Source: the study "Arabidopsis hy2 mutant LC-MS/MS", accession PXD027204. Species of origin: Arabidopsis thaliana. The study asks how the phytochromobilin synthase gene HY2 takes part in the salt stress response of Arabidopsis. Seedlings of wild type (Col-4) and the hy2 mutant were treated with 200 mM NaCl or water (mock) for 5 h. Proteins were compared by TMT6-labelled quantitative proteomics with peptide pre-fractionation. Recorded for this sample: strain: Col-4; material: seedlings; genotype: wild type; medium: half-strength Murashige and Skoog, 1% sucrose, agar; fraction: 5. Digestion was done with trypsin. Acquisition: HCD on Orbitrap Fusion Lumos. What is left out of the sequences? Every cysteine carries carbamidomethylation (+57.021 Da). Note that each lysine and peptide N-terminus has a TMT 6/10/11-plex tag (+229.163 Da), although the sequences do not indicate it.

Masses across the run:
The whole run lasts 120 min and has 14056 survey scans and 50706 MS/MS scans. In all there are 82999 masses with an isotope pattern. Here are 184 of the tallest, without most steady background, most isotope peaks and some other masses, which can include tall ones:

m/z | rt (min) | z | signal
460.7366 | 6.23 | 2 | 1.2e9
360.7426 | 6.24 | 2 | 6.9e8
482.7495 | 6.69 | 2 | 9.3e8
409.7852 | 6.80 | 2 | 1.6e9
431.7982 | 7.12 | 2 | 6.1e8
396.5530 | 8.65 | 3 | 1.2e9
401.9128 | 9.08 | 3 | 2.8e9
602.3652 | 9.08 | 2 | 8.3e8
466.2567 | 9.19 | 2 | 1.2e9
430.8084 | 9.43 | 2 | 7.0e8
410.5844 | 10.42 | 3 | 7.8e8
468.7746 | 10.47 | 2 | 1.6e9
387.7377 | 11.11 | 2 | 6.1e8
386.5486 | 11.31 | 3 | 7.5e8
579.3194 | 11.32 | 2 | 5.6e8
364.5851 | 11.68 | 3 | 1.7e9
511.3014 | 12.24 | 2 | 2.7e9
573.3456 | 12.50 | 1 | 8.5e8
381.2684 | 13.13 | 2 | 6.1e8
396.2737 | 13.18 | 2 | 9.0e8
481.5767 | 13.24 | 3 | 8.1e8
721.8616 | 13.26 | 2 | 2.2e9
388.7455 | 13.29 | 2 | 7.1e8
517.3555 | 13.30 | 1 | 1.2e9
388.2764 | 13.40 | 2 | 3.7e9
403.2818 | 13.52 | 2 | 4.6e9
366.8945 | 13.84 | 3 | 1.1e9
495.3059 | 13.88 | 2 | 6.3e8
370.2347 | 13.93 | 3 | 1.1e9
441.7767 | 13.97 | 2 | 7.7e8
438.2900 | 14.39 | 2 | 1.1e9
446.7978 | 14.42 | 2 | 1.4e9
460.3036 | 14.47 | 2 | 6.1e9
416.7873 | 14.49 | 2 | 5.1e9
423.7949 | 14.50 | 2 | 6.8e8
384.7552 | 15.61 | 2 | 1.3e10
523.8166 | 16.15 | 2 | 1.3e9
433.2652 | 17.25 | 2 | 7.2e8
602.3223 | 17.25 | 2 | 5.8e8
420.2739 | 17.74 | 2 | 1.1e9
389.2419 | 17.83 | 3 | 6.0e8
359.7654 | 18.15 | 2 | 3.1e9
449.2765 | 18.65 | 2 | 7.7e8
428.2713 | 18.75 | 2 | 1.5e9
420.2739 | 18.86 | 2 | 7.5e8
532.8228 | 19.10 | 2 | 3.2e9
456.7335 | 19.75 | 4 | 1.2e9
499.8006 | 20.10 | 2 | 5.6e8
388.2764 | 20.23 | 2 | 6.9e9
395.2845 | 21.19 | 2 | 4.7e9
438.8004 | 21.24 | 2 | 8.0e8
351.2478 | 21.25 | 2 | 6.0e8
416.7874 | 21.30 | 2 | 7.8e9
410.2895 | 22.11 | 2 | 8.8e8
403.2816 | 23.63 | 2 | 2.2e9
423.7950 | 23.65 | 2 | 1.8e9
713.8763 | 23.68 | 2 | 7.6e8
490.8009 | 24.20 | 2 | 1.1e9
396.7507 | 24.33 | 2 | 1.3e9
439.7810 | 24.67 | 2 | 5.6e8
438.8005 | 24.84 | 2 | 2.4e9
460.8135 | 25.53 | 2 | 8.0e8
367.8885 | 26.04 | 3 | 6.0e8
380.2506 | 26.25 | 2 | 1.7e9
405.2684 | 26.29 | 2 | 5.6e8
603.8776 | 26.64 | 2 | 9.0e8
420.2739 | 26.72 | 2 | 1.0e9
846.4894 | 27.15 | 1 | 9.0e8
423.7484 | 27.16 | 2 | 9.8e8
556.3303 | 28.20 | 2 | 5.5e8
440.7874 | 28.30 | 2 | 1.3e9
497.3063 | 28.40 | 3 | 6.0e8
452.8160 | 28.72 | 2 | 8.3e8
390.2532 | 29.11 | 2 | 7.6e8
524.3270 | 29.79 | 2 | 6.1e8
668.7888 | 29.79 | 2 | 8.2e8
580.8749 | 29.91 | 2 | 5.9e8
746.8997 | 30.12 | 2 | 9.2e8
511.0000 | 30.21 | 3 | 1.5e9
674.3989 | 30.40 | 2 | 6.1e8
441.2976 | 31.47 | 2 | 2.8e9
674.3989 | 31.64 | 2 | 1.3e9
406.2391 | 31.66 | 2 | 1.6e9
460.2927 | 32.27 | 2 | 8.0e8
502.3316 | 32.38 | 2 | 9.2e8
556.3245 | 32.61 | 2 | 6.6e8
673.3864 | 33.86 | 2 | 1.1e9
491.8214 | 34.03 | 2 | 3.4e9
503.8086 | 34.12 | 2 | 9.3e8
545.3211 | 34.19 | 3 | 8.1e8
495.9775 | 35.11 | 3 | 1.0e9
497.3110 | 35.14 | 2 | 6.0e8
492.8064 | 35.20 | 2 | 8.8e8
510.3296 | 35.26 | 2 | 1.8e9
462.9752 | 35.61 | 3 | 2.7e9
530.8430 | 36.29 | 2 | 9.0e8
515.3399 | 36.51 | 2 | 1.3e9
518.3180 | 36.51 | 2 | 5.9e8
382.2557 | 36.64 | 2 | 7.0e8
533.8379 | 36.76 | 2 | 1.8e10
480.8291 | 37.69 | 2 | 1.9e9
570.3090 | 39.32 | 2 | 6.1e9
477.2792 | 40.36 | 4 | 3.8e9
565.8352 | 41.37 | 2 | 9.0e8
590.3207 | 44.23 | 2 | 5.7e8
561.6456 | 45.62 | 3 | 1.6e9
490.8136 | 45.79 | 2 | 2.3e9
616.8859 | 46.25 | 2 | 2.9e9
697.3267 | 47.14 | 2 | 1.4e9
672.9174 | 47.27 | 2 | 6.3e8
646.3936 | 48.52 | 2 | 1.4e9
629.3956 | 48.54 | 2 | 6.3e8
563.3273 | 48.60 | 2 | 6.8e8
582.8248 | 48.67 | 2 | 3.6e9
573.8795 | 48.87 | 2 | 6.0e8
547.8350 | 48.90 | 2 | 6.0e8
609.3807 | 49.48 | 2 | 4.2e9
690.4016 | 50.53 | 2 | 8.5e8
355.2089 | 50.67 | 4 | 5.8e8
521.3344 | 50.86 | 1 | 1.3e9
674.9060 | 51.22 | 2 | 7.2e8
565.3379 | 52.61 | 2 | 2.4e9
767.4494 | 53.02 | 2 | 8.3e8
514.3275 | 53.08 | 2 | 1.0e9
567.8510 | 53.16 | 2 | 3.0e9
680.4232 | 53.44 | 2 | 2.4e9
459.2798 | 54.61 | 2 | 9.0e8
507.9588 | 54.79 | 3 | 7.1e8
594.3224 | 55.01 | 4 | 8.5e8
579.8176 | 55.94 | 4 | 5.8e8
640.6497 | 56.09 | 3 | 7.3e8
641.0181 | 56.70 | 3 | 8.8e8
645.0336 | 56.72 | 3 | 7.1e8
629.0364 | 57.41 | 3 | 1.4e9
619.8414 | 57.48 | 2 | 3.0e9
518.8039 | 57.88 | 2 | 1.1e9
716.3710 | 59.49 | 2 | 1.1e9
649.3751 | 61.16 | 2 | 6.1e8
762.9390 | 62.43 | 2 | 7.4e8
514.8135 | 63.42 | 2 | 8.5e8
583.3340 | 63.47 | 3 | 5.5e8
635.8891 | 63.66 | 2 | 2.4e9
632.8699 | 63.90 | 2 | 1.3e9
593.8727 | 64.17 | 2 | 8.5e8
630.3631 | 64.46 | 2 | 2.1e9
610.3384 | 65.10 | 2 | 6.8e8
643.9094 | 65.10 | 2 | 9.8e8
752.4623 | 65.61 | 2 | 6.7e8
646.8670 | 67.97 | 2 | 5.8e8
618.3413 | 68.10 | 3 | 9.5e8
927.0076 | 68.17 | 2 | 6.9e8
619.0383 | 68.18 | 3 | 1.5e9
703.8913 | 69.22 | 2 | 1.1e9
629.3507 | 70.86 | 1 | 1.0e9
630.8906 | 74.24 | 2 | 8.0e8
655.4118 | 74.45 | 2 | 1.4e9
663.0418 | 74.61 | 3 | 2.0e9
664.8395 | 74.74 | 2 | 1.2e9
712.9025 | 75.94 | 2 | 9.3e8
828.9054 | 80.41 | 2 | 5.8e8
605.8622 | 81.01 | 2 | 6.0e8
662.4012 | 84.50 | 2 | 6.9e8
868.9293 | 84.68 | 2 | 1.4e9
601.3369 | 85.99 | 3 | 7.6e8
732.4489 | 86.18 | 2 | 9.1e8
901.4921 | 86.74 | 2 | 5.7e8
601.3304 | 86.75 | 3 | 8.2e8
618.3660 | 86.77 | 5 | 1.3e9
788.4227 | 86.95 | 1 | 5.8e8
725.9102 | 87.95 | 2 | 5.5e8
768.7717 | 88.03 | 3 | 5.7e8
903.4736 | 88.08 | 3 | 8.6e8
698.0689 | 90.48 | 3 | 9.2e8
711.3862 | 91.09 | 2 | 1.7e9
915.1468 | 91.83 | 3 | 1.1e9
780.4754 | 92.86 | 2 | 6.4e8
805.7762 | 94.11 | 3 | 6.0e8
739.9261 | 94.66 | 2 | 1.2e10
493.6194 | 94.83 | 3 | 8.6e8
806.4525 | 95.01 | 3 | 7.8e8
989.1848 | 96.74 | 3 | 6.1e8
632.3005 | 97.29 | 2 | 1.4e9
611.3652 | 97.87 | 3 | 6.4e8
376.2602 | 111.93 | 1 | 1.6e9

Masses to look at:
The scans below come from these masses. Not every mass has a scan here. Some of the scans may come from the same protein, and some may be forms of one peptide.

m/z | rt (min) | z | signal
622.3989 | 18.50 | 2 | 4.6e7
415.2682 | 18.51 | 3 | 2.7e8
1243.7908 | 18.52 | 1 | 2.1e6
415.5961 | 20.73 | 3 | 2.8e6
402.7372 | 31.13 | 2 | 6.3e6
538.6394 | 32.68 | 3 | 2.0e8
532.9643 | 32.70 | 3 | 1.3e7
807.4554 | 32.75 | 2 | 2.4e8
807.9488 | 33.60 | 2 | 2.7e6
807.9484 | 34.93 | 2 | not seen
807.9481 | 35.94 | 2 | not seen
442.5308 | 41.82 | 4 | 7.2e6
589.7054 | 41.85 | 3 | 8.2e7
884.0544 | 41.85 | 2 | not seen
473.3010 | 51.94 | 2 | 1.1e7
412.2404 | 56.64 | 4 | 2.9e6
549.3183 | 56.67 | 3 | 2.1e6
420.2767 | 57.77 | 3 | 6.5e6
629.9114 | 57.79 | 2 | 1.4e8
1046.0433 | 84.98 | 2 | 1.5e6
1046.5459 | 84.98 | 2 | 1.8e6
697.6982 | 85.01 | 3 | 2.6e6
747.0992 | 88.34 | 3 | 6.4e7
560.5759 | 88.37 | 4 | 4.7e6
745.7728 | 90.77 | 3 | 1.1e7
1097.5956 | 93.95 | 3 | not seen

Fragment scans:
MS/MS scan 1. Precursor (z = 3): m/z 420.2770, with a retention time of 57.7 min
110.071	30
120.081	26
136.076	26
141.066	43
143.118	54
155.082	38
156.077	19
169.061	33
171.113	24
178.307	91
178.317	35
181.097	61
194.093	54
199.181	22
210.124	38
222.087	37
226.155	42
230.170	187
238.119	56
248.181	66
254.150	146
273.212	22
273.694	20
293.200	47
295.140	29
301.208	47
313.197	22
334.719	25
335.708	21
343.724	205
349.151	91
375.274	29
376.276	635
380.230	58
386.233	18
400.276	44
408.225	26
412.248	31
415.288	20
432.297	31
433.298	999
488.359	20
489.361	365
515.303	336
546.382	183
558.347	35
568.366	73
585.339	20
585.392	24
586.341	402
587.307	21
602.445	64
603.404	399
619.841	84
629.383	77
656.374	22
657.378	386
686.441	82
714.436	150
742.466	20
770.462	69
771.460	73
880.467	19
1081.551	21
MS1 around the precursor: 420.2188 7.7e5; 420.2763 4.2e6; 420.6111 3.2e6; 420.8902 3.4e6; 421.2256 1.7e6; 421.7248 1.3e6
Rank 1: AVDAALIK
Certainty: 99%
From: Large ribosomal subunit protein eL6y (RPL6B, Q9C9C6) (or a close relative)
Peak labels: y(1) (376.276), b(4) (586.341), b(5) (657.378), y(2) (489.361), b(3) (515.303), intact tag (230.170), a(5) (629.383), b(6) (770.462), y(3) (602.445), b(1) (301.208), b(2) (400.276), a(4) (558.347), a(1) (273.212), a(6) (742.466)

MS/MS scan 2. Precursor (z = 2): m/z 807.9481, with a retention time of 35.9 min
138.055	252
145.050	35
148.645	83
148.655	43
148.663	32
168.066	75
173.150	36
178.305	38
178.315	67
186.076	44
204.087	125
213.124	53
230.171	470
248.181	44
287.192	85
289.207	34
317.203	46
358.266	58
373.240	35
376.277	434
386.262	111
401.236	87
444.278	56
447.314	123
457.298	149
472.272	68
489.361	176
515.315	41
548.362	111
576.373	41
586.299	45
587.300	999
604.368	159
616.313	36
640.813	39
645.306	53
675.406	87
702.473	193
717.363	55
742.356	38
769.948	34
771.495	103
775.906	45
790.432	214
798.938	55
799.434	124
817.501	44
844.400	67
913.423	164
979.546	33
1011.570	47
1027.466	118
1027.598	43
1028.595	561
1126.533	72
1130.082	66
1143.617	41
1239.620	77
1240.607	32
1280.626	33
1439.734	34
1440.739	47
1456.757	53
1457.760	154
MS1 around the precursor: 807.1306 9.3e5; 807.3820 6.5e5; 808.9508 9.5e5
Rank 1: GNADPNN(+0.98)NVLK
Certainty: 99%
From: Glycine dehydrogenase (decarboxylating) 2, mitochondrial (GLDP2, O80988)
Peak labels: b(4) (587.300), y(7) (1028.595), intact tag (230.171), y(1) (376.277), y(4) (702.473), y(2) (489.361), b(7) (913.423), precursor-17^2+ (799.434), b(8) (1027.466), b(2) (401.236), b(1) (287.192), b(10) (1239.620), b(9) (1126.533), b(3) (472.272), y(1)-18 (358.266), a(3) (444.278), precursor-18^2+ (798.938), y(7)-17 (1011.570), y(5) (817.501), y(8) (1143.617), a(2) (373.240)

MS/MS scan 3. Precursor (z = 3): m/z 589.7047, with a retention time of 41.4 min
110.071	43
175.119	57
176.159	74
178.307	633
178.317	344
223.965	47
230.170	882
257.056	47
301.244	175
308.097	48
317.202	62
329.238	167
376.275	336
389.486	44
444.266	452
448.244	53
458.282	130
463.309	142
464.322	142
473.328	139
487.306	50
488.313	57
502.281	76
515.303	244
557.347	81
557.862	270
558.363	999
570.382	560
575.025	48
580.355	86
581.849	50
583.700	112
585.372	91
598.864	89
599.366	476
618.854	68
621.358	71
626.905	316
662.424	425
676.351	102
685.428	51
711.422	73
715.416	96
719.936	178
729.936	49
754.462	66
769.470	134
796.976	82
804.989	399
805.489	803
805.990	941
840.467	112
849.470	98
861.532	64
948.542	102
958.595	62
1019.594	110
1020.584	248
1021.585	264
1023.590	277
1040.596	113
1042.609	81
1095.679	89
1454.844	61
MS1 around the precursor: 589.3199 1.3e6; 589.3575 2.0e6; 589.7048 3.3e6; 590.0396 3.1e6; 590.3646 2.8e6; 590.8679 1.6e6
Rank 1: VDAPVEKPPK
Certainty: 99%
From: Large ribosomal subunit protein eL6y (RPL6B, Q9C9C6) (or a close relative)
Peak labels: intact tag (230.170), y(3) (570.382), b(7)^2+ (599.366), b(2) (444.266), y(8)^2+ (662.424), y(1) (376.275), y(7)^2+ (626.905), b(3) (515.303), y(9)^2+ (719.936), a(1) (301.244), b(1) (329.238), y(4)^2+ (464.322), y(2) (473.328), b(6) (840.467), precursor-18^3+ (583.700), b(5) (711.422), a(3) (487.306)

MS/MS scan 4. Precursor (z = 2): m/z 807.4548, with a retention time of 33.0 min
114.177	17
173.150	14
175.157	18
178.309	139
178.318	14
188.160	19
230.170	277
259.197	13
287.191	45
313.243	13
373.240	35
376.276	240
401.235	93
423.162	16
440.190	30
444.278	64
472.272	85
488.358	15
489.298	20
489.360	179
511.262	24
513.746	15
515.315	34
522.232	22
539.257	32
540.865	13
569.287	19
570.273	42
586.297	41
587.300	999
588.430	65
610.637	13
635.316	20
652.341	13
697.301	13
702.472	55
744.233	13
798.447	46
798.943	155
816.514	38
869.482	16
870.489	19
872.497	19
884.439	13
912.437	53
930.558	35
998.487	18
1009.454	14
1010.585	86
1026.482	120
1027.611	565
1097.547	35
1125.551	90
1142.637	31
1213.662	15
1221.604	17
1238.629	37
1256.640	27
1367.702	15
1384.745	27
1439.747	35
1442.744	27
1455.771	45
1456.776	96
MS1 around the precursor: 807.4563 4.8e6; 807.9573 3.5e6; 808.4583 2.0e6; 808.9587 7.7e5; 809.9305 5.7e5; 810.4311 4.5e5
Compared with scan 2, the neutral mass is about 0.99 Da lighter. The peaks in common include scan 2's b(1), b(2), b(3), b(4), y(1), y(2) and y(4). Shifted by that mass: scan 2's b(7) to 912.437, b(8) to 1026.482, b(9) to 1125.551, b(10) to 1238.629, y(5) to 816.514.
Rank 1: GNADPNNNVLK
Certainty: 99%
From: Glycine dehydrogenase (decarboxylating) 2, mitochondrial (GLDP2, O80988)
Peak labels: b(4) (587.300), y(7) (1027.611), intact tag (230.170), y(1) (376.276), y(2) (489.360), precursor-17^2+ (798.943), b(8) (1026.482), b(2) (401.235), b(9) (1125.551), y(7)-17 (1010.585), b(3) (472.272), y(3) (588.430), a(3) (444.278), y(4) (702.472), b(7) (912.437), precursor-18^2+ (798.447), b(1) (287.191), b(4)-17 (570.273), y(5) (816.514), b(10) (1238.629), y(6) (930.558), a(2) (373.240), int PNNNV (539.257), y(8) (1142.637), int PNNN (440.190), b(4)-18 (569.287), a(8) (998.487), b(10)-17 (1221.604), b(8)-17 (1009.454), a(7) (884.439), a(1) (259.197), int PNNNVL (652.341)

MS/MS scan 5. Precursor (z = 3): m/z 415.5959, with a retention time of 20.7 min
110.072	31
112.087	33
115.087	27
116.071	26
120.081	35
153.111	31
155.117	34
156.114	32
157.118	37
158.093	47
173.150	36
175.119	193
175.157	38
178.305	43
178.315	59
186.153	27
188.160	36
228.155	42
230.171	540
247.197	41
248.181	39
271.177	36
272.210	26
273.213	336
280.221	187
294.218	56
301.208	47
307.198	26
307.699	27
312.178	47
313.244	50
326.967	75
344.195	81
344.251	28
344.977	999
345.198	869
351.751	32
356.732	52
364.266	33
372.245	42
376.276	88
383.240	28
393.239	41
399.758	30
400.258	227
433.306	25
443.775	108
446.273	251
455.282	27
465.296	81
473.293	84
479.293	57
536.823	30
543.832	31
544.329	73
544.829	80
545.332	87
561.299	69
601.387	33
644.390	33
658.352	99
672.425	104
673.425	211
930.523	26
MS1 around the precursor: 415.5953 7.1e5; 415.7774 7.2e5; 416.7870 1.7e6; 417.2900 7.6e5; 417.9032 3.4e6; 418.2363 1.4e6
Rank 1: KPN(+0.98)SALR
Certainty: 99%
From: Small ribosomal subunit protein uS12cz/uS12cy (rps12-A, P62126) (or a close relative)
Peak labels: intact tag (230.171), y(4) (446.273), b(3)^2+ (400.258), y(1) (175.119), b(4)^2+ (443.775), y(6) (658.352), y(5) (561.299), b(5)^2+ (479.293), b(1)^2+ (294.218), y(1)-17 (158.093), y(2)-17 (271.177), R-17 immonium (112.087)

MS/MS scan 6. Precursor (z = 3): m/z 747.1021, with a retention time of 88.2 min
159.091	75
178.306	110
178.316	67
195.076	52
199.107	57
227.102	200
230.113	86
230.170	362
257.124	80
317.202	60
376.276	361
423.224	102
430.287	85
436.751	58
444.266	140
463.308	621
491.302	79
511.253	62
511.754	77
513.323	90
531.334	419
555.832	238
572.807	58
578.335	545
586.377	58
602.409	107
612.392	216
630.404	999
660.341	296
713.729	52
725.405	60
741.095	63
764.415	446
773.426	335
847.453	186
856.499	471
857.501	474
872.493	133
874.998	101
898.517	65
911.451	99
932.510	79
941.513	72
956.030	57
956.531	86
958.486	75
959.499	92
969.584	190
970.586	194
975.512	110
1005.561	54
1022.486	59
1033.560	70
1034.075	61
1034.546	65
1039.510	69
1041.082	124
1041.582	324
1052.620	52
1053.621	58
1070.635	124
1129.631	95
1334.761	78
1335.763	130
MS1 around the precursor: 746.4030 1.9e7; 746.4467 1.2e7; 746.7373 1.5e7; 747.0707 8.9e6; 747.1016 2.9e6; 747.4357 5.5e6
Rank 1: VDISGVTLDKFDDK
Certainty: 90%
From: Large ribosomal subunit protein eL6y (RPL6B, Q9C9C6) (or a close relative)
Peak labels: intact tag (230.170), y(1) (376.276), y(5)^2+ (555.832), b(2) (444.266), b(12)^2+ (874.998), b(9) (1129.631), y(13)^2+ M+1 (956.531), y(2) (491.302), b(13)^2+ (932.510), y(12)^2+ (898.517), precursor-18^3+ (741.095), y(13)^2+ (956.030)
Likely also present: SLTVPELTQQM(+15.99)WDSK, 3+, precursor 746.40. Ions: b(2) (430.287), y(2) (463.308), b(3) (531.334), y(3) (578.335), b(4) (630.404), y(4) (764.415), b(6) (856.499), y(5) (911.451), b(7) (969.584), y(6) (1039.510), b(8) (1070.635)

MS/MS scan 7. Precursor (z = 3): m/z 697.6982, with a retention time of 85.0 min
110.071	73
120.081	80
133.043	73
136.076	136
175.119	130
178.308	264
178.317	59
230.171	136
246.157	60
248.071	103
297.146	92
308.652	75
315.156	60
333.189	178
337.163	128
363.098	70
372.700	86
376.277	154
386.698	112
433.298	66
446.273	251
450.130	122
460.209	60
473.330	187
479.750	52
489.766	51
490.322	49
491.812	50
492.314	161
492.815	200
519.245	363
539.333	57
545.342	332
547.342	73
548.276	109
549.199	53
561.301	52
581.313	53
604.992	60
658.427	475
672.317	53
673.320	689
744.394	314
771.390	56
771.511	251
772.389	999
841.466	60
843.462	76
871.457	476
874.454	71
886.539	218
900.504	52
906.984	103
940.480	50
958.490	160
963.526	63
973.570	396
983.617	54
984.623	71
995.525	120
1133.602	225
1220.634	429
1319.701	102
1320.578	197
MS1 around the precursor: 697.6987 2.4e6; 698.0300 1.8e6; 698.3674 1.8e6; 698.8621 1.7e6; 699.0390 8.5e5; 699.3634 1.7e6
Rank 1: ECPGVVSCSDILVLSAR
Certainty: 99%
From: Peroxidase 42 (PER42, Q9SB81)
Peak labels: b(5) (772.389), b(4) (673.320), b(6) (871.457), y(6) (658.427), y(11) (1220.634), y(9) (973.570), b(2) (519.245), y(5) (545.342), a(5) (744.394), y(4) (446.273), y(7) (771.511), y(10) (1133.602), y(8) (886.539), b(10) (1320.578), y(3) (333.189), b(7) (958.490), intact tag (230.171), y(1) (175.119), int SCSD (450.130), int SC (248.071), y(12) (1319.701), a(6) (843.462), C(cam) immonium (133.043), int CSD (363.098), y(2) (246.157), b(7)-18 (940.480)

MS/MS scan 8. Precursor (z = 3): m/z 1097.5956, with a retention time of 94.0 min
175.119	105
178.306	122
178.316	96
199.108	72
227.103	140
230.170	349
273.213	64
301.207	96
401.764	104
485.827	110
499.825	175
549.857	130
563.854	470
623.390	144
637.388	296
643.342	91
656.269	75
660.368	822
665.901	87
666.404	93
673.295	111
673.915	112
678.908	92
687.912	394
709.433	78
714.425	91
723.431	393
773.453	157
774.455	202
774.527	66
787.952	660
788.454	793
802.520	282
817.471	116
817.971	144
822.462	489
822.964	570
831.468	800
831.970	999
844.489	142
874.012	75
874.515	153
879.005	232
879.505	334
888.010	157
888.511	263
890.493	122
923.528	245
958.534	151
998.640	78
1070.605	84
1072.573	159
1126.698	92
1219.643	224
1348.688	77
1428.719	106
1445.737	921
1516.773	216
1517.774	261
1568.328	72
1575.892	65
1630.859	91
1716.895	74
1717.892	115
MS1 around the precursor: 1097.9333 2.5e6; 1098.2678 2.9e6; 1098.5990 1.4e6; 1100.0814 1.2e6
Rank 1: ASGKPVQFTAESLAPEFNNAIPSSLTR
Certainty: 99%
From: Glycine dehydrogenase (decarboxylating) 2, mitochondrial (GLDP2, O80988)
Peak labels: b(12)^2+ M+1 (831.970), y(13) (1445.737), y(6) (660.368), b(12)^2+ (831.468), b(11)^2+ M+1 (788.454), b(11)^2+ (787.952), b(12)-18^2+ M+1 (822.964), b(12)-18^2+ (822.462), b(7)^2+ (563.854), b(9)^2+ (687.912), b(10)^2+ (723.431), intact tag (230.170), b(13)-17^2+ (879.505), b(8)^2+ (637.388), b(4) (802.520), b(13)^2+ M+1 (888.511), y(14) M+1 (1517.774), b(14)^2+ (923.528), b(13)-18^2+ (879.005), y(11) (1219.643), y(14) (1516.773), b(6)^2+ (499.825), y(10) (1072.573), y(7) (773.453), b(13)^2+ (888.010), y(9) (958.534), y(8) (844.489), int PE (227.103), y(16) M+1 (1717.892), int PEFNNA (673.295), y(13)-17 (1428.719), y(1) (175.119), b(4)^2+ (401.764), b(1) (301.207), b(7) (1126.698), b(9)-18^2+ (678.908), y(6)-17 (643.342), b(10)-18^2+ (714.425), b(6) (998.640), y(12) (1348.688), y(16) (1716.895), int PE-28 (199.108), a(4) (774.527), a(1) (273.213)

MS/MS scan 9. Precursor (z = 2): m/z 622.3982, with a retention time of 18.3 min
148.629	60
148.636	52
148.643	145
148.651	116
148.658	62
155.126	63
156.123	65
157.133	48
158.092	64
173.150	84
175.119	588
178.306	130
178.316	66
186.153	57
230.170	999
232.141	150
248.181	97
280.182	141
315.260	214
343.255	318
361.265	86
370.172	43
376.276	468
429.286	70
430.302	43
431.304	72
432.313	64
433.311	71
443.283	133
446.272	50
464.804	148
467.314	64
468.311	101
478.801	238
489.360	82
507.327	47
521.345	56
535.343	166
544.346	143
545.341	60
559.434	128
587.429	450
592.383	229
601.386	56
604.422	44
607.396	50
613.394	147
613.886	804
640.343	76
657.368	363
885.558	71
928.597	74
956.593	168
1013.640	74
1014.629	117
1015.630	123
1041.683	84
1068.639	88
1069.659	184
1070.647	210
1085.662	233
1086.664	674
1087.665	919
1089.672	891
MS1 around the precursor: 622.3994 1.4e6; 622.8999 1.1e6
Compared with scan 5, this peptide measures about 0.98 Da lighter. Shared peaks include scan 5's y(1) and y(4). Shifted by that mass, divided by the ion's charge: scan 5's b(4)^2+ to 443.283, b(5)^2+ to 478.801, y(6) to 657.368.
Rank 1: KPNSALR
Certainty: 95%
From: Small ribosomal subunit protein uS12cz/uS12cy (rps12-A, P62126) (or a close relative)
Peak labels: intact tag (230.170), precursor-17^2+ (613.886), y(1) (175.119), b(1) (587.429), y(6) (657.368), b(5)^2+ (478.801), b(5) (956.593), b(6)^2+ (535.343), precursor-18^2+ (613.394), b(4)^2+ (443.283), a(1) (559.434), y(6)-17 (640.343), a(5) (928.597), b(4) (885.558), y(1)-17 (158.092), y(4) (446.272), int PNSA (370.172)

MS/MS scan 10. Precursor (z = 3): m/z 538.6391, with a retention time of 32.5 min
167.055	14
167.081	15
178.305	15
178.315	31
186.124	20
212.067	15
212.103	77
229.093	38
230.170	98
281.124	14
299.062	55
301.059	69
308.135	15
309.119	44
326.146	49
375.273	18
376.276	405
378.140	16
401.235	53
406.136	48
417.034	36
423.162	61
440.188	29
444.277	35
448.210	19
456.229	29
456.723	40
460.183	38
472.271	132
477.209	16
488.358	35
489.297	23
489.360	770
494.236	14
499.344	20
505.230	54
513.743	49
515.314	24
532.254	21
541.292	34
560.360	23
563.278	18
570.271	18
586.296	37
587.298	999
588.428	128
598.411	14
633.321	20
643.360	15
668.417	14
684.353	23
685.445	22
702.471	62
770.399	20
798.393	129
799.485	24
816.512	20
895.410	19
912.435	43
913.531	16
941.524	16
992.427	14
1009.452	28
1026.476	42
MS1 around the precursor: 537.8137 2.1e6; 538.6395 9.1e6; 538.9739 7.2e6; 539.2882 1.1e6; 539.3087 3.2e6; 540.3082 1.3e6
Same neutral mass as scan 4, at another charge and at about the same time. Recurring here: that scan's b(4), b(7), b(8), y(1), y(2), y(3), y(4) and y(5).
Rank 1: GNADPNNNVLK
Certainty: 99%
From: Glycine dehydrogenase (decarboxylating) 2, mitochondrial (GLDP2, O80988)
Peak labels: b(4) (587.298), y(2) (489.360), y(1) (376.276), b(3) (472.271), b(6) (798.393), y(3) (588.428), intact tag (230.170), int PN (212.103), y(4) (702.471), b(2) (401.235), int PNN (326.146), b(7) (912.435), b(8) (1026.476), int NN (229.093), a(3) (444.277), int PNNN (440.188), b(8)-17 (1009.452), y(5)-17 (799.485), b(5) (684.353), y(4)-17 (685.445), a(6) (770.399), y(5) (816.512), b(7)-17 (895.410), b(4)-17 (570.271), y(6)-17 (913.531)

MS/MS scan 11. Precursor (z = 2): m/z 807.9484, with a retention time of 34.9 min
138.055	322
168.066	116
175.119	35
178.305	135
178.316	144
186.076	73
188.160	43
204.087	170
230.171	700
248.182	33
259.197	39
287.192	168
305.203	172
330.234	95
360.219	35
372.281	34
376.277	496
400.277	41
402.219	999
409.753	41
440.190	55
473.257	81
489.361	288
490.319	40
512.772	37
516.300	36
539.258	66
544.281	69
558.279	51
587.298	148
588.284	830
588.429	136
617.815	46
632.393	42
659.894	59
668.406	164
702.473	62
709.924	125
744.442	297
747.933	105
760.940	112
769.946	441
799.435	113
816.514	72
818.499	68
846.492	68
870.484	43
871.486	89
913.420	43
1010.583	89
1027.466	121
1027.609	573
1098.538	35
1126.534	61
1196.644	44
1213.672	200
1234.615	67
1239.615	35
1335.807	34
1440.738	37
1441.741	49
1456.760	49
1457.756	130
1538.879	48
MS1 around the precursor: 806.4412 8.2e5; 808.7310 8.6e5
Same precursor as scan 2. A modification may sit on another residue here, which would move the fragments between the two sites. Recurring here: that scan's b(1), b(7), b(8), b(9), b(10), y(1), y(2) and y(4).
Rank 1: GN(+0.98)ADPNNNVLK
Certainty: 99%
From: Glycine dehydrogenase (decarboxylating) 2, mitochondrial (GLDP2, O80988)
Peak labels: b(2) (402.219), b(4) (588.284), intact tag (230.171), y(7) (1027.609), y(1) (376.277), y(2) (489.361), y(9) (1213.672), b(1) (287.192), y(3) (588.429), b(8) (1027.466), precursor-17^2+ (799.435), y(7)-17 (1010.583), b(3) (473.257), y(5) (816.514), int PNNNV (539.258), y(4) (702.473), b(9) (1126.534), int PNNN (440.190), y(9)-17 (1196.644), b(7) (913.420), a(1) (259.197), b(10) (1239.615), a(9) (1098.538)

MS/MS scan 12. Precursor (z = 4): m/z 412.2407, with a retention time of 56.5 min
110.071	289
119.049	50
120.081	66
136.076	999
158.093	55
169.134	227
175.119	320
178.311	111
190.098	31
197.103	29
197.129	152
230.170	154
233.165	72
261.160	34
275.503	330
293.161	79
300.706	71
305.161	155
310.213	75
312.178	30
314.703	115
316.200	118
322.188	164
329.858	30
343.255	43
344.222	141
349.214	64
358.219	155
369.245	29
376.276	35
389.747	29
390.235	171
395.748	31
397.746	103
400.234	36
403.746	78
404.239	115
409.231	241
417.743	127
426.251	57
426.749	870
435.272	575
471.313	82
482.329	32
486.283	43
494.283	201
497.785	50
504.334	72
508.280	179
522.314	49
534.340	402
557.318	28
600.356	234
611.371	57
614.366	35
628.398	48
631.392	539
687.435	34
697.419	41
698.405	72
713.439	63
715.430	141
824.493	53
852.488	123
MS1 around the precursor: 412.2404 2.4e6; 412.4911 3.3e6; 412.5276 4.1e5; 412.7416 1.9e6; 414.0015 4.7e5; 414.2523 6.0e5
Rank 1: RLESHYPVLFR
Certainty: 99%
From: Glycine dehydrogenase (decarboxylating) 2, mitochondrial (GLDP2, O80988)
Peak labels: Y immonium (136.076), b(5)^2+ (426.749), y(3) (435.272), y(5) (631.392), y(4) (534.340), y(1) (175.119), H immonium (110.071), int PV-28 (169.134), b(6)^2+ (508.280), y(2) (322.188), y(2)-17 (305.161), b(4)^2+ (358.219), intact tag (230.170), int PV (197.129), b(4) (715.430), b(5)-18^2+ (417.743), b(5) (852.488), y(5)^2+ (316.200), b(3)^2+ (314.703), int PVL (310.213), b(4)-17 (698.405), int LF-28 (233.165), F immonium (120.081), b(4)-18^2+ (349.214), b(3)-17 (611.371), y(1)-17 (158.093), a(5) (824.493), b(3) (628.398), b(4)-18 (697.419), y(5)-17 (614.366), a(4) (687.435), int LF (261.160), b(2)-17 (482.329)
Likely also present: IQEILPHR, 3+, precursor 412.25. Ions: y(2) (312.178), y(3) (409.231), b(2) (471.313), y(4) (522.314), b(3) (600.356), b(4) (713.439)

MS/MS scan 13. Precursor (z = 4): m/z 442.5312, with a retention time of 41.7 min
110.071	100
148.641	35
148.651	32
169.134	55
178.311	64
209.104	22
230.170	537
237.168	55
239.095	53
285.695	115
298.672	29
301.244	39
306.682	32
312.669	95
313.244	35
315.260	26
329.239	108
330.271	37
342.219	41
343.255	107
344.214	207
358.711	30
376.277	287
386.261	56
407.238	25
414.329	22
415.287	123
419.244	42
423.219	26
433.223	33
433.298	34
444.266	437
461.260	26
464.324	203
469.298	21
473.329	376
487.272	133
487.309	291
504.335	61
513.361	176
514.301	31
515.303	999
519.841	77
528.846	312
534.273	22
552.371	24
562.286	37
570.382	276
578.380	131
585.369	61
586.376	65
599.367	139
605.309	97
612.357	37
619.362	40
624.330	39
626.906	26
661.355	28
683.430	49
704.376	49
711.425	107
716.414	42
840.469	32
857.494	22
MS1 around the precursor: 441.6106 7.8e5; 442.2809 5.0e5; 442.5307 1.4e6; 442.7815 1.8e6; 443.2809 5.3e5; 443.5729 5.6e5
The same neutral mass as scan 3, in a different charge state and at about the same time. Shared peaks include scan 3's b(5), b(6), b(7)^2+, y(1), y(2), y(3), y(4)^2+ and y(7)^2+.
Rank 1: VDAPVEKPPK
Certainty: 99%
From: Large ribosomal subunit protein eL6y (RPL6B, Q9C9C6) (or a close relative)
Peak labels: b(3) (515.303), intact tag (230.170), b(2) (444.266), y(2) (473.329), y(5)^2+ (528.846), a(3) (487.309), y(1) (376.277), y(3) (570.382), y(4)^2+ (464.324), b(7)^2+ (599.367), y(6)^2+ (578.380), y(3)^2+ (285.695), b(1) (329.239), b(5) (711.425), y(5)-18^2+ (519.841), int VEK (586.376), y(2)^2+ (237.168), a(5) (683.430), a(1) (301.244), b(4) (612.357), b(6) (840.469), y(7)^2+ (626.906), y(3)-18 (552.371)

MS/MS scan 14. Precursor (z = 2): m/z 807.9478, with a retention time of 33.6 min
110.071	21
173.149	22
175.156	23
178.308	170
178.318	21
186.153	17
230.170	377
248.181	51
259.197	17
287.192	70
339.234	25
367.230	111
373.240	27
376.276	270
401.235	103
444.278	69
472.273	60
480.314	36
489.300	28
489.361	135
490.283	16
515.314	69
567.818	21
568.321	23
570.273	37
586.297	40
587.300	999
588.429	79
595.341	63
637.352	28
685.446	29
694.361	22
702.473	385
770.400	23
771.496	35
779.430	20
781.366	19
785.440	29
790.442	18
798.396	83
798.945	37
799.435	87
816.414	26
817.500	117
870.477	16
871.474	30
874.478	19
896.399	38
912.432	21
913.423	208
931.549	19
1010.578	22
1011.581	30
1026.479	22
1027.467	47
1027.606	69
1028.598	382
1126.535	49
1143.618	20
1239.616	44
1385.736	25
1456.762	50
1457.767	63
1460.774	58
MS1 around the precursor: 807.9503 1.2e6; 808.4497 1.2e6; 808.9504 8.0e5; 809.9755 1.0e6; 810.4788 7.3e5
The same precursor as scan 2, but 2 min earlier. The peaks in common include scan 2's b(9), b(10), y(1), y(2), y(4), y(5), y(7) and y(8).
Rank 1: GNADPNN(+0.98)NVLK
Certainty: 99%
From: Glycine dehydrogenase (decarboxylating) 2, mitochondrial (GLDP2, O80988)
Peak labels: b(4) (587.300), y(4) (702.473), y(7) (1028.598), intact tag (230.170), y(1) (376.276), b(7) (913.423), y(2) (489.361), y(5) (817.500), b(2) (401.235), precursor-17^2+ (799.435), b(6) (798.396), y(3) (588.429), b(1) (287.192), a(3) (444.278), b(3) (472.273), b(9) (1126.535), b(8) (1027.467), b(10) (1239.616), b(7)-17 (896.399), precursor-18^2+ (798.945), b(4)-17 (570.273), y(4)-17 (685.446), a(2) (373.240), a(6) (770.400), y(8) (1143.618), b(6)-17 (781.366), y(6) (931.549), a(1) (259.197)

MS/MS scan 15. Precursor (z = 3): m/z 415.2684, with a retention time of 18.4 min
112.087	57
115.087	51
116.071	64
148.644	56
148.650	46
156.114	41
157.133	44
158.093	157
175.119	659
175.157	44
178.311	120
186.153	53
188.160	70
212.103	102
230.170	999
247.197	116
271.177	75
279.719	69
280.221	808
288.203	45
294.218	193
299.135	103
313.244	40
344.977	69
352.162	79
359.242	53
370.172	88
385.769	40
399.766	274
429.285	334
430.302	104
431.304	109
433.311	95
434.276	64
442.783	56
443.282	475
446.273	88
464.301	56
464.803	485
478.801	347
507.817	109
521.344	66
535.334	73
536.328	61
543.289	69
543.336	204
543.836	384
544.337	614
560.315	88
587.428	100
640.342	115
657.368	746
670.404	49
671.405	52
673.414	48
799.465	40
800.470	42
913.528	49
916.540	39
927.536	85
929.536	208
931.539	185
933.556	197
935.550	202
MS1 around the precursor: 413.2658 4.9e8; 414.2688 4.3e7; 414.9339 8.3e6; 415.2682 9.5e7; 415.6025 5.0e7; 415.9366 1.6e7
Same neutral mass as scan 9, in a different charge state and at about the same time. The peaks in common include that scan's b(1), b(4)^2+, b(5)^2+, y(1), y(4) and y(6).
Rank 1: KPNSALR
Certainty: 99%
From: Small ribosomal subunit protein uS12cz/uS12cy (rps12-A, P62126) (or a close relative)
Peak labels: intact tag (230.170), y(6) (657.368), y(1) (175.119), b(4)^2+ (443.282), b(5)^2+ (478.801), b(3)^2+ (399.766), b(1)^2+ (294.218), y(1)-17 (158.093), y(6)-17 (640.342), int PNS (299.135), b(1) (587.428), y(5) (560.315), y(4) (446.273), int PNSA (370.172), y(2)-17 (271.177), y(5)-17 (543.289), b(4)-18^2+ (434.276), R-17 immonium (112.087), y(3) (359.242), y(2) (288.203)

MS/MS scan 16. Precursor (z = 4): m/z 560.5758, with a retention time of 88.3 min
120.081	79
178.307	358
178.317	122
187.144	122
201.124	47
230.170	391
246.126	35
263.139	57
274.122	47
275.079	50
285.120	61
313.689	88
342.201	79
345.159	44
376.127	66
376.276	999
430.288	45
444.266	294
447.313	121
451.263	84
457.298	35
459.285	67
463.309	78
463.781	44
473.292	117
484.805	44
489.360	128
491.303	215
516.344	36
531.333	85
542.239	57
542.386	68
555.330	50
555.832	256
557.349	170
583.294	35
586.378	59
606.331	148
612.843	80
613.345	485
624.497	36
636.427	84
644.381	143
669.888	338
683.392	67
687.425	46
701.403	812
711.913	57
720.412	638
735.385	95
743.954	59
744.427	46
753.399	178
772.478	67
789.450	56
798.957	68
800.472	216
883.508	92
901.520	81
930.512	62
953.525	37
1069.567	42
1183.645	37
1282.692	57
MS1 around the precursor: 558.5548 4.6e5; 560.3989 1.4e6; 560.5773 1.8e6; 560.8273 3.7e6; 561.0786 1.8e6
The same neutral mass as scan 6, in a different charge state and at about the same time. The peaks in common include that scan's b(2), y(1), y(2) and y(5)^2+.
Rank 1: VDISGVTLDKFDDK
Certainty: 99%
From: Large ribosomal subunit protein eL6y (RPL6B, Q9C9C6) (or a close relative)
Peak labels: y(1) (376.276), b(5) (701.403), y(8)^2+ (720.412), y(6)^2+ (613.345), intact tag (230.170), y(7)^2+ (669.888), b(2) (444.266), y(5)^2+ (555.832), b(6) (800.472), y(2) (491.303), y(4) (753.399), b(3) (557.349), y(3) (606.331), b(4) (644.381), y(2)-18 (473.292), y(4)-18 (735.385), b(7)-18 (883.508), b(7) (901.520), F immonium (120.081), b(5)-18 (683.392), a(6) (772.478), int LDK (586.378), b(10)^2+ (743.954), y(10)-18^2+ (789.450), int IS (201.124), int TLDK (687.425)

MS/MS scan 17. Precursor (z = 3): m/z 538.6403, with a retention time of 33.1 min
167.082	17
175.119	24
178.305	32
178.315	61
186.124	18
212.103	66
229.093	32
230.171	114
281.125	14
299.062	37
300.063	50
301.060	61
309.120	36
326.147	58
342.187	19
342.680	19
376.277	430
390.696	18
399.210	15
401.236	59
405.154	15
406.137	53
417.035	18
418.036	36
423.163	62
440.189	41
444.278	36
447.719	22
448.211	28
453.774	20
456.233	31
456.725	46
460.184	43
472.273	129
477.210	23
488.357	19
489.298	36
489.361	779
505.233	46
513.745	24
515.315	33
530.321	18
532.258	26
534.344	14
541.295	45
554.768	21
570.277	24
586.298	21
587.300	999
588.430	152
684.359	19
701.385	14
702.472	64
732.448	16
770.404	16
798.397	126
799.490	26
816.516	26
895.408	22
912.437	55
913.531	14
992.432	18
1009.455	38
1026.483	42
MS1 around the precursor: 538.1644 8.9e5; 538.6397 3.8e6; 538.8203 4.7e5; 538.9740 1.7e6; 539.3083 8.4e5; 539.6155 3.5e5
Same precursor as scan 10. Recurring here: scan 10's b(6), b(7), b(8), y(1), y(2), y(3), y(4) and y(5).
Rank 1: GNADPNNNVLK
Certainty: 99%
From: Glycine dehydrogenase (decarboxylating) 2, mitochondrial (GLDP2, O80988)
Peak labels: b(4) (587.300), y(2) (489.361), y(1) (376.277), y(3) (588.430), b(3) (472.273), b(6) (798.397), intact tag (230.171), int PN (212.103), y(4) (702.472), b(2) (401.236), int PNN (326.147), b(7) (912.437), b(8) (1026.483), int PNNN (440.189), b(8)-17 (1009.455), a(3) (444.278), int NN (229.093), y(5)-17 (799.490), y(5) (816.516), b(4)-17 (570.277), b(7)-17 (895.408), b(5) (684.359), a(6) (770.404), y(6)-17 (913.531)

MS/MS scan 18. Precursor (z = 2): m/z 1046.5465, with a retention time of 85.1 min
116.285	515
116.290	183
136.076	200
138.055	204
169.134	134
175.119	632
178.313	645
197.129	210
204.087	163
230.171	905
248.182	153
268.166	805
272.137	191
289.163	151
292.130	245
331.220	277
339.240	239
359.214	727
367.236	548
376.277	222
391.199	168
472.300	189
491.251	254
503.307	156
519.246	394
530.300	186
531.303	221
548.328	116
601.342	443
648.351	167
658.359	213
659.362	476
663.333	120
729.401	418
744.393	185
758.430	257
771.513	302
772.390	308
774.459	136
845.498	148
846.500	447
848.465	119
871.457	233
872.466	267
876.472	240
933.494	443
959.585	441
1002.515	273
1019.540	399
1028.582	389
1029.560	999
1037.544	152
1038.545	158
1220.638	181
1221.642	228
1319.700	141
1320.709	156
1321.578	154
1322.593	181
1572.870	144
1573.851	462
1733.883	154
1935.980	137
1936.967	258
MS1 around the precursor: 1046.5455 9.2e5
Rank 1: ECPGVVSCSDILVLSAR picked at isotope +1
Certainty: 90%
From: Peroxidase 42 (PER42, Q9SB81)
Peak labels: intact tag (230.171), b(1) (359.214), y(1) (175.119), y(14)-18^2+ (729.401), b(2) (519.246), b(5) (772.390), y(7) (771.513), a(1) (331.220), b(6) M+1 (872.466), a(2) (491.251), b(6) (871.457), y(11) M+1 (1221.642), a(5) (744.393), y(11) (1220.638), y(12) M+1 (1320.709), y(12) (1319.700)

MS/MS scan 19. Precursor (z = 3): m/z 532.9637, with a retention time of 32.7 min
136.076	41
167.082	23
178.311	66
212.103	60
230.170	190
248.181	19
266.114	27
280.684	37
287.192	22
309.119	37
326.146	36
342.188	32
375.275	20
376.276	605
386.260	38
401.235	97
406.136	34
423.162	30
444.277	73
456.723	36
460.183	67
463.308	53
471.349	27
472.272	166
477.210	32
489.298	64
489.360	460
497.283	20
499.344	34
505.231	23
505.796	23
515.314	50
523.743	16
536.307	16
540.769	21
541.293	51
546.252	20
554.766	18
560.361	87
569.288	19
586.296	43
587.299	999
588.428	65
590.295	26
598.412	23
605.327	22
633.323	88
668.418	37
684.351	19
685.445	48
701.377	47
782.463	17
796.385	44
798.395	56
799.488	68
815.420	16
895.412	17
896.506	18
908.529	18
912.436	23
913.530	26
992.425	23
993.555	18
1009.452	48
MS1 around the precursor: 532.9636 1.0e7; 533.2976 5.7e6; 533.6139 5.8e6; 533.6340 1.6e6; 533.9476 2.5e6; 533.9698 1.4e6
Against scan 4, this peptide measures about 17.03 Da lighter. Shared peaks include that scan's b(1), b(2), b(3), b(4), b(7), y(1), y(2) and y(3). Moved by the same mass: scan 4's b(8) to 1009.452, y(4) to 685.445, y(5) to 799.488, y(6) to 913.530.
Rank 1: GNADPNNN(-17.03)VLK
Certainty: 75%
From: Glycine dehydrogenase (decarboxylating) 2, mitochondrial (GLDP2, O80988), if the peptide is right
Peak labels: b(4) (587.299), y(1) (376.276), y(2) (489.360), intact tag (230.170), b(3) (472.272), b(2) (401.235), a(3) (444.277), y(5) (799.488), y(3) (588.428), int PN (212.103), b(6) (798.395), b(8) (1009.452), y(4) (685.445), y(4)-17 (668.418), int PNN (326.146), int PNNN(-17.03) (423.162), y(2)-18 (471.349), y(6) (913.530), y(7)^2+ (505.796), b(7) (912.436), b(8)-17 (992.425), b(1) (287.192), y(7)-17^2+ (497.283), b(5) (684.351), b(4)-18 (569.288), y(6)-17 (896.506), y(7)-17 (993.555), b(7)-17 (895.412), y(5)-17 (782.463)

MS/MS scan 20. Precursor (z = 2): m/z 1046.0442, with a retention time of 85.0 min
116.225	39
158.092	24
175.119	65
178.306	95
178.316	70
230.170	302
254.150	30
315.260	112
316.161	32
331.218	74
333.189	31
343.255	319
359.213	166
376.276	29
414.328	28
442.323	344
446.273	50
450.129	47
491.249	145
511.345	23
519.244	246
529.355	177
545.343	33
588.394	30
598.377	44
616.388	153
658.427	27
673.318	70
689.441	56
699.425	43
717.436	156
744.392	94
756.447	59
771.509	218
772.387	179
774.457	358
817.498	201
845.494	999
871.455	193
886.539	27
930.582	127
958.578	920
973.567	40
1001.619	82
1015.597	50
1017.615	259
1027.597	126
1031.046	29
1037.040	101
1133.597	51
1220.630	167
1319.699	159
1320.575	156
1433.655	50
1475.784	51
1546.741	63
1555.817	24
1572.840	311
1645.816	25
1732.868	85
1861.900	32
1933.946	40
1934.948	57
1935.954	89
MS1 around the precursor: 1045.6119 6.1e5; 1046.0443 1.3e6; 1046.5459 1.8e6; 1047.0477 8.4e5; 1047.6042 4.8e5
The same neutral mass as scan 7, at another charge and at about the same time. Shared peaks include scan 7's y(5), y(6), y(7), y(8), y(9), y(10), y(11) and y(12).
Rank 1: ECPGVVSCSDILVLSAR
Certainty: 99%
From: Peroxidase 42 (PER42, Q9SB81)
Peak labels: y(15) (1572.840), intact tag (230.170), b(2) (519.244), y(7) (771.509), b(6) (871.455), b(5) (772.387), y(11) (1220.630), b(1) (359.213), y(12) (1319.699), b(10) (1320.575), a(2) (491.249), precursor-18^2+ (1037.040), a(5) (744.392), y(16) (1732.868), a(1) (331.218), b(4) (673.318), y(1) (175.119), b(12) (1546.741), y(14) (1475.784), y(10) (1133.597), y(4) (446.273), b(11) (1433.655), int SCSD (450.129), y(9) (973.567), y(5) (545.343), y(3)-17 (316.161), y(3) (333.189), int PGV (254.150), y(6) (658.427), y(8) (886.539), b(13) (1645.816), y(1)-17 (158.092), y(15)-17 (1555.817)

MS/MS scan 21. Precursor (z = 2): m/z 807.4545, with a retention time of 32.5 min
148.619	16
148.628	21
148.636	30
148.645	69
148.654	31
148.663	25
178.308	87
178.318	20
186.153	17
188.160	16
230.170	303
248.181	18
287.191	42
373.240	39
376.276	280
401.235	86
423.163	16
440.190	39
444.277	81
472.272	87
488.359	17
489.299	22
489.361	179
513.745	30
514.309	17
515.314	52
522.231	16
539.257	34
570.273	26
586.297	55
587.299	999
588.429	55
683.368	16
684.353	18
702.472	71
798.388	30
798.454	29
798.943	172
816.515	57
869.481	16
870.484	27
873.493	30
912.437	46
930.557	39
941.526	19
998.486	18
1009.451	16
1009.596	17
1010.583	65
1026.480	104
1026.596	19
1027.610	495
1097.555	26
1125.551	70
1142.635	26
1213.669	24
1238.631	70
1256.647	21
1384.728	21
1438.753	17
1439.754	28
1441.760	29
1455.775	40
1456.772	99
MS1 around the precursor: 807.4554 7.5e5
The same precursor as scan 4. The peaks in common include scan 4's y(1), y(2), y(3), y(4), y(5), y(6), y(7) and y(8).
Rank 1: GNADPNNNVLK
Certainty: 99%
From: Glycine dehydrogenase (decarboxylating) 2, mitochondrial (GLDP2, O80988)
Peak labels: b(4) (587.299), y(7) (1027.610), intact tag (230.170), y(1) (376.276), y(2) (489.361), precursor-17^2+ (798.943), b(8) (1026.480), b(3) (472.272), b(2) (401.235), a(3) (444.277), y(4) (702.472), b(10) (1238.631), b(9) (1125.551), y(7)-17 (1010.583), y(5) (816.515), y(3) (588.429), b(7) (912.437), b(1) (287.191), y(6) (930.557), a(2) (373.240), int PNNN (440.190), int PNNNV (539.257), b(6) (798.388), precursor-18^2+ (798.454), a(9) (1097.555), b(4)-17 (570.273), y(8) (1142.635), y(9) (1213.669), b(5) (684.353), a(8) (998.486), y(7)^2+ (514.309), b(8)-17 (1009.451)

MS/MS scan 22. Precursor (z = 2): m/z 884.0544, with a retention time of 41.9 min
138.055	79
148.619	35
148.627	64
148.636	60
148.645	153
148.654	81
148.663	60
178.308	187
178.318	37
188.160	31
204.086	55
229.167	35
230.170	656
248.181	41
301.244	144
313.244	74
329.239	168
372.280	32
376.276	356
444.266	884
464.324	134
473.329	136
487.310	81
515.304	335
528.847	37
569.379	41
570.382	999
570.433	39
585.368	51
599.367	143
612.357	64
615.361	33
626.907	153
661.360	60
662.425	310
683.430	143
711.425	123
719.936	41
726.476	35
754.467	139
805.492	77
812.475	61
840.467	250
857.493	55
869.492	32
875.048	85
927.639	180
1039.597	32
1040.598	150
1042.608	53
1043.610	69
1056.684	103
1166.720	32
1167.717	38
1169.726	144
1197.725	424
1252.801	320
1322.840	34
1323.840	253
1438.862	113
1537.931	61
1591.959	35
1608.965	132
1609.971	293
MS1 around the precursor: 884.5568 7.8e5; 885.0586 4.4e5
The same neutral mass as scan 13, in a different charge state and at about the same time. Recurring here: that scan's b(5), b(6), b(7)^2+, y(1), y(2), y(3), y(5)^2+ and y(7)^2+.
Rank 1: VDAPVEKPPK
Certainty: 99%
From: Large ribosomal subunit protein eL6y (RPL6B, Q9C9C6) (or a close relative)
Peak labels: y(3) (570.382), b(2) (444.266), intact tag (230.170), b(7) (1197.725), y(1) (376.276), b(3) (515.304), y(7) (1252.801), y(8)^2+ (662.425), y(8) (1323.840), b(6) (840.467), y(4) (927.639), b(1) (329.239), y(7)^2+ (626.907), a(7) (1169.726), a(1) (301.244), a(5) (683.430), b(7)^2+ (599.367), y(2) (473.329), b(5) (711.425), y(9) (1438.862), y(5) (1056.684), precursor-18^2+ (875.048), a(3) (487.310), b(4) (612.357), a(6) (812.475), y(9)^2+ (719.936), y(6)-18^2+ (569.379), y(5)^2+ (528.847)

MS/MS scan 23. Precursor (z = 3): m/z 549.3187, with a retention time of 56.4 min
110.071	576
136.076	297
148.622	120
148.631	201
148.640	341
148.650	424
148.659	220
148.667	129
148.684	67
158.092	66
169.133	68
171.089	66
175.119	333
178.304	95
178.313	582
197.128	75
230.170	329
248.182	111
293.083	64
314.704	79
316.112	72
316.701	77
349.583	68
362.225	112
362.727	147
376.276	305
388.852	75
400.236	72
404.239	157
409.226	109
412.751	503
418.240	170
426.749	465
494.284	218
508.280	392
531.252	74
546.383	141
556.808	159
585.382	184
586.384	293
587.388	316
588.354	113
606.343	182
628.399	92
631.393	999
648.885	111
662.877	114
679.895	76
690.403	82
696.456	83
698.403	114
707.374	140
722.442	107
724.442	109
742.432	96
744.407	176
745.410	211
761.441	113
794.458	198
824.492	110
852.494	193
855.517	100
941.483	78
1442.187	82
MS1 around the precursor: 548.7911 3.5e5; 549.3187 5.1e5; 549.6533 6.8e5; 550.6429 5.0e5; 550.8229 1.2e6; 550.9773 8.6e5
Same neutral mass as scan 12, in a different charge state and at about the same time. Recurring here: scan 12's b(3), b(3)^2+, b(5), b(5)^2+, b(6)^2+, y(1) and y(5).
Rank 1: RLESHYPVLFR
Certainty: 99%
From: Glycine dehydrogenase (decarboxylating) 2, mitochondrial (GLDP2, O80988)
Peak labels: y(5) (631.393), H immonium (110.071), b(5)^2+ (426.749), b(6)^2+ (508.280), y(1) (175.119), intact tag (230.170), Y immonium (136.076), y(6) (794.458), b(5) (852.494), b(8)^2+ (606.343), y(3)-17 (418.240), b(7)^2+ (556.808), b(9)^2+ (662.877), b(4)-17 (698.403), a(5) (824.492), b(3) (628.399), b(3)^2+ (314.704), y(1)-17 (158.092)

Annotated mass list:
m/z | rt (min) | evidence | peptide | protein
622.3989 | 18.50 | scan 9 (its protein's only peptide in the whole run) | KPNSALR | rps12-A (or a close relative) (rests on one peptide)
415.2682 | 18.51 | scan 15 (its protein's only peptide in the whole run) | KPNSALR | rps12-A (or a close relative) (rests on one peptide)
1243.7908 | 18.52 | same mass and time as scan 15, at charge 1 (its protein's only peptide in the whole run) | KPNSALR | rps12-A (or a close relative) (rests on one peptide)
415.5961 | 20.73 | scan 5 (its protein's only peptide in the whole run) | KPN(+0.98)SALR | rps12-A (or a close relative) (rests on one peptide)
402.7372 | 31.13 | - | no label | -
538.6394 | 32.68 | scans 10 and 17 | GNADPNNNVLK | GLDP2
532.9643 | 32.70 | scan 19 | GNADPNNN(-17.03)VLK (uncertain) | GLDP2, if the peptide is right
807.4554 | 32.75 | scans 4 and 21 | GNADPNNNVLK | GLDP2
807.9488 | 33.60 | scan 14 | GNADPNN(+0.98)NVLK | GLDP2
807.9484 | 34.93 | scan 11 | GN(+0.98)ADPNNNVLK | GLDP2
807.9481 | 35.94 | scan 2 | GNADPNN(+0.98)NVLK | GLDP2
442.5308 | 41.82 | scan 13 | VDAPVEKPPK | RPL6B (or a close relative)
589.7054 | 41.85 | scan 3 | VDAPVEKPPK | RPL6B (or a close relative)
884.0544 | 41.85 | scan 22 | VDAPVEKPPK | RPL6B (or a close relative)
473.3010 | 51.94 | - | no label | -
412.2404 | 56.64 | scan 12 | RLESHYPVLFR | GLDP2
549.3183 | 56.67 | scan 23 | RLESHYPVLFR | GLDP2
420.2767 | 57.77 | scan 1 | AVDAALIK | RPL6B (or a close relative)
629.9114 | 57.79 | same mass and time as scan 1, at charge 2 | AVDAALIK | RPL6B (or a close relative)
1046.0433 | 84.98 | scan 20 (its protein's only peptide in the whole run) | ECPGVVSCSDILVLSAR | PER42 (rests on one peptide)
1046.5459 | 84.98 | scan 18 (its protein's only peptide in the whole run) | ECPGVVSCSDILVLSAR picked at isotope +1 | PER42 (rests on one peptide)
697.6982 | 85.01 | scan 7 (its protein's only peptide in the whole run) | ECPGVVSCSDILVLSAR | PER42 (rests on one peptide)
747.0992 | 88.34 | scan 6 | VDISGVTLDKFDDK | RPL6B (or a close relative)
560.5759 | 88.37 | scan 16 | VDISGVTLDKFDDK | RPL6B (or a close relative)
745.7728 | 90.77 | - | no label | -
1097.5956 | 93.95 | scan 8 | ASGKPVQFTAESLAPEFNNAIPSSLTR | GLDP2

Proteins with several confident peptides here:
- Scans 1, 3, 6, 13, 16 and 22: 3 peptides of Large ribosomal subunit protein eL6y (RPL6B, Q9C9C6). These scans cover residues 54-63, 146-159 and 197-204 of its 233 residues. Each could also come from a close relative.
- Scans 2, 4, 8, 10, 11, 12, 14, 17, 21 and 23: 3 peptides of Glycine dehydrogenase (decarboxylating) 2, mitochondrial (GLDP2, O80988). These scans cover residues 515-541, 872-882 and 965-975 of its 1044 residues. Scan 19 may belong here too.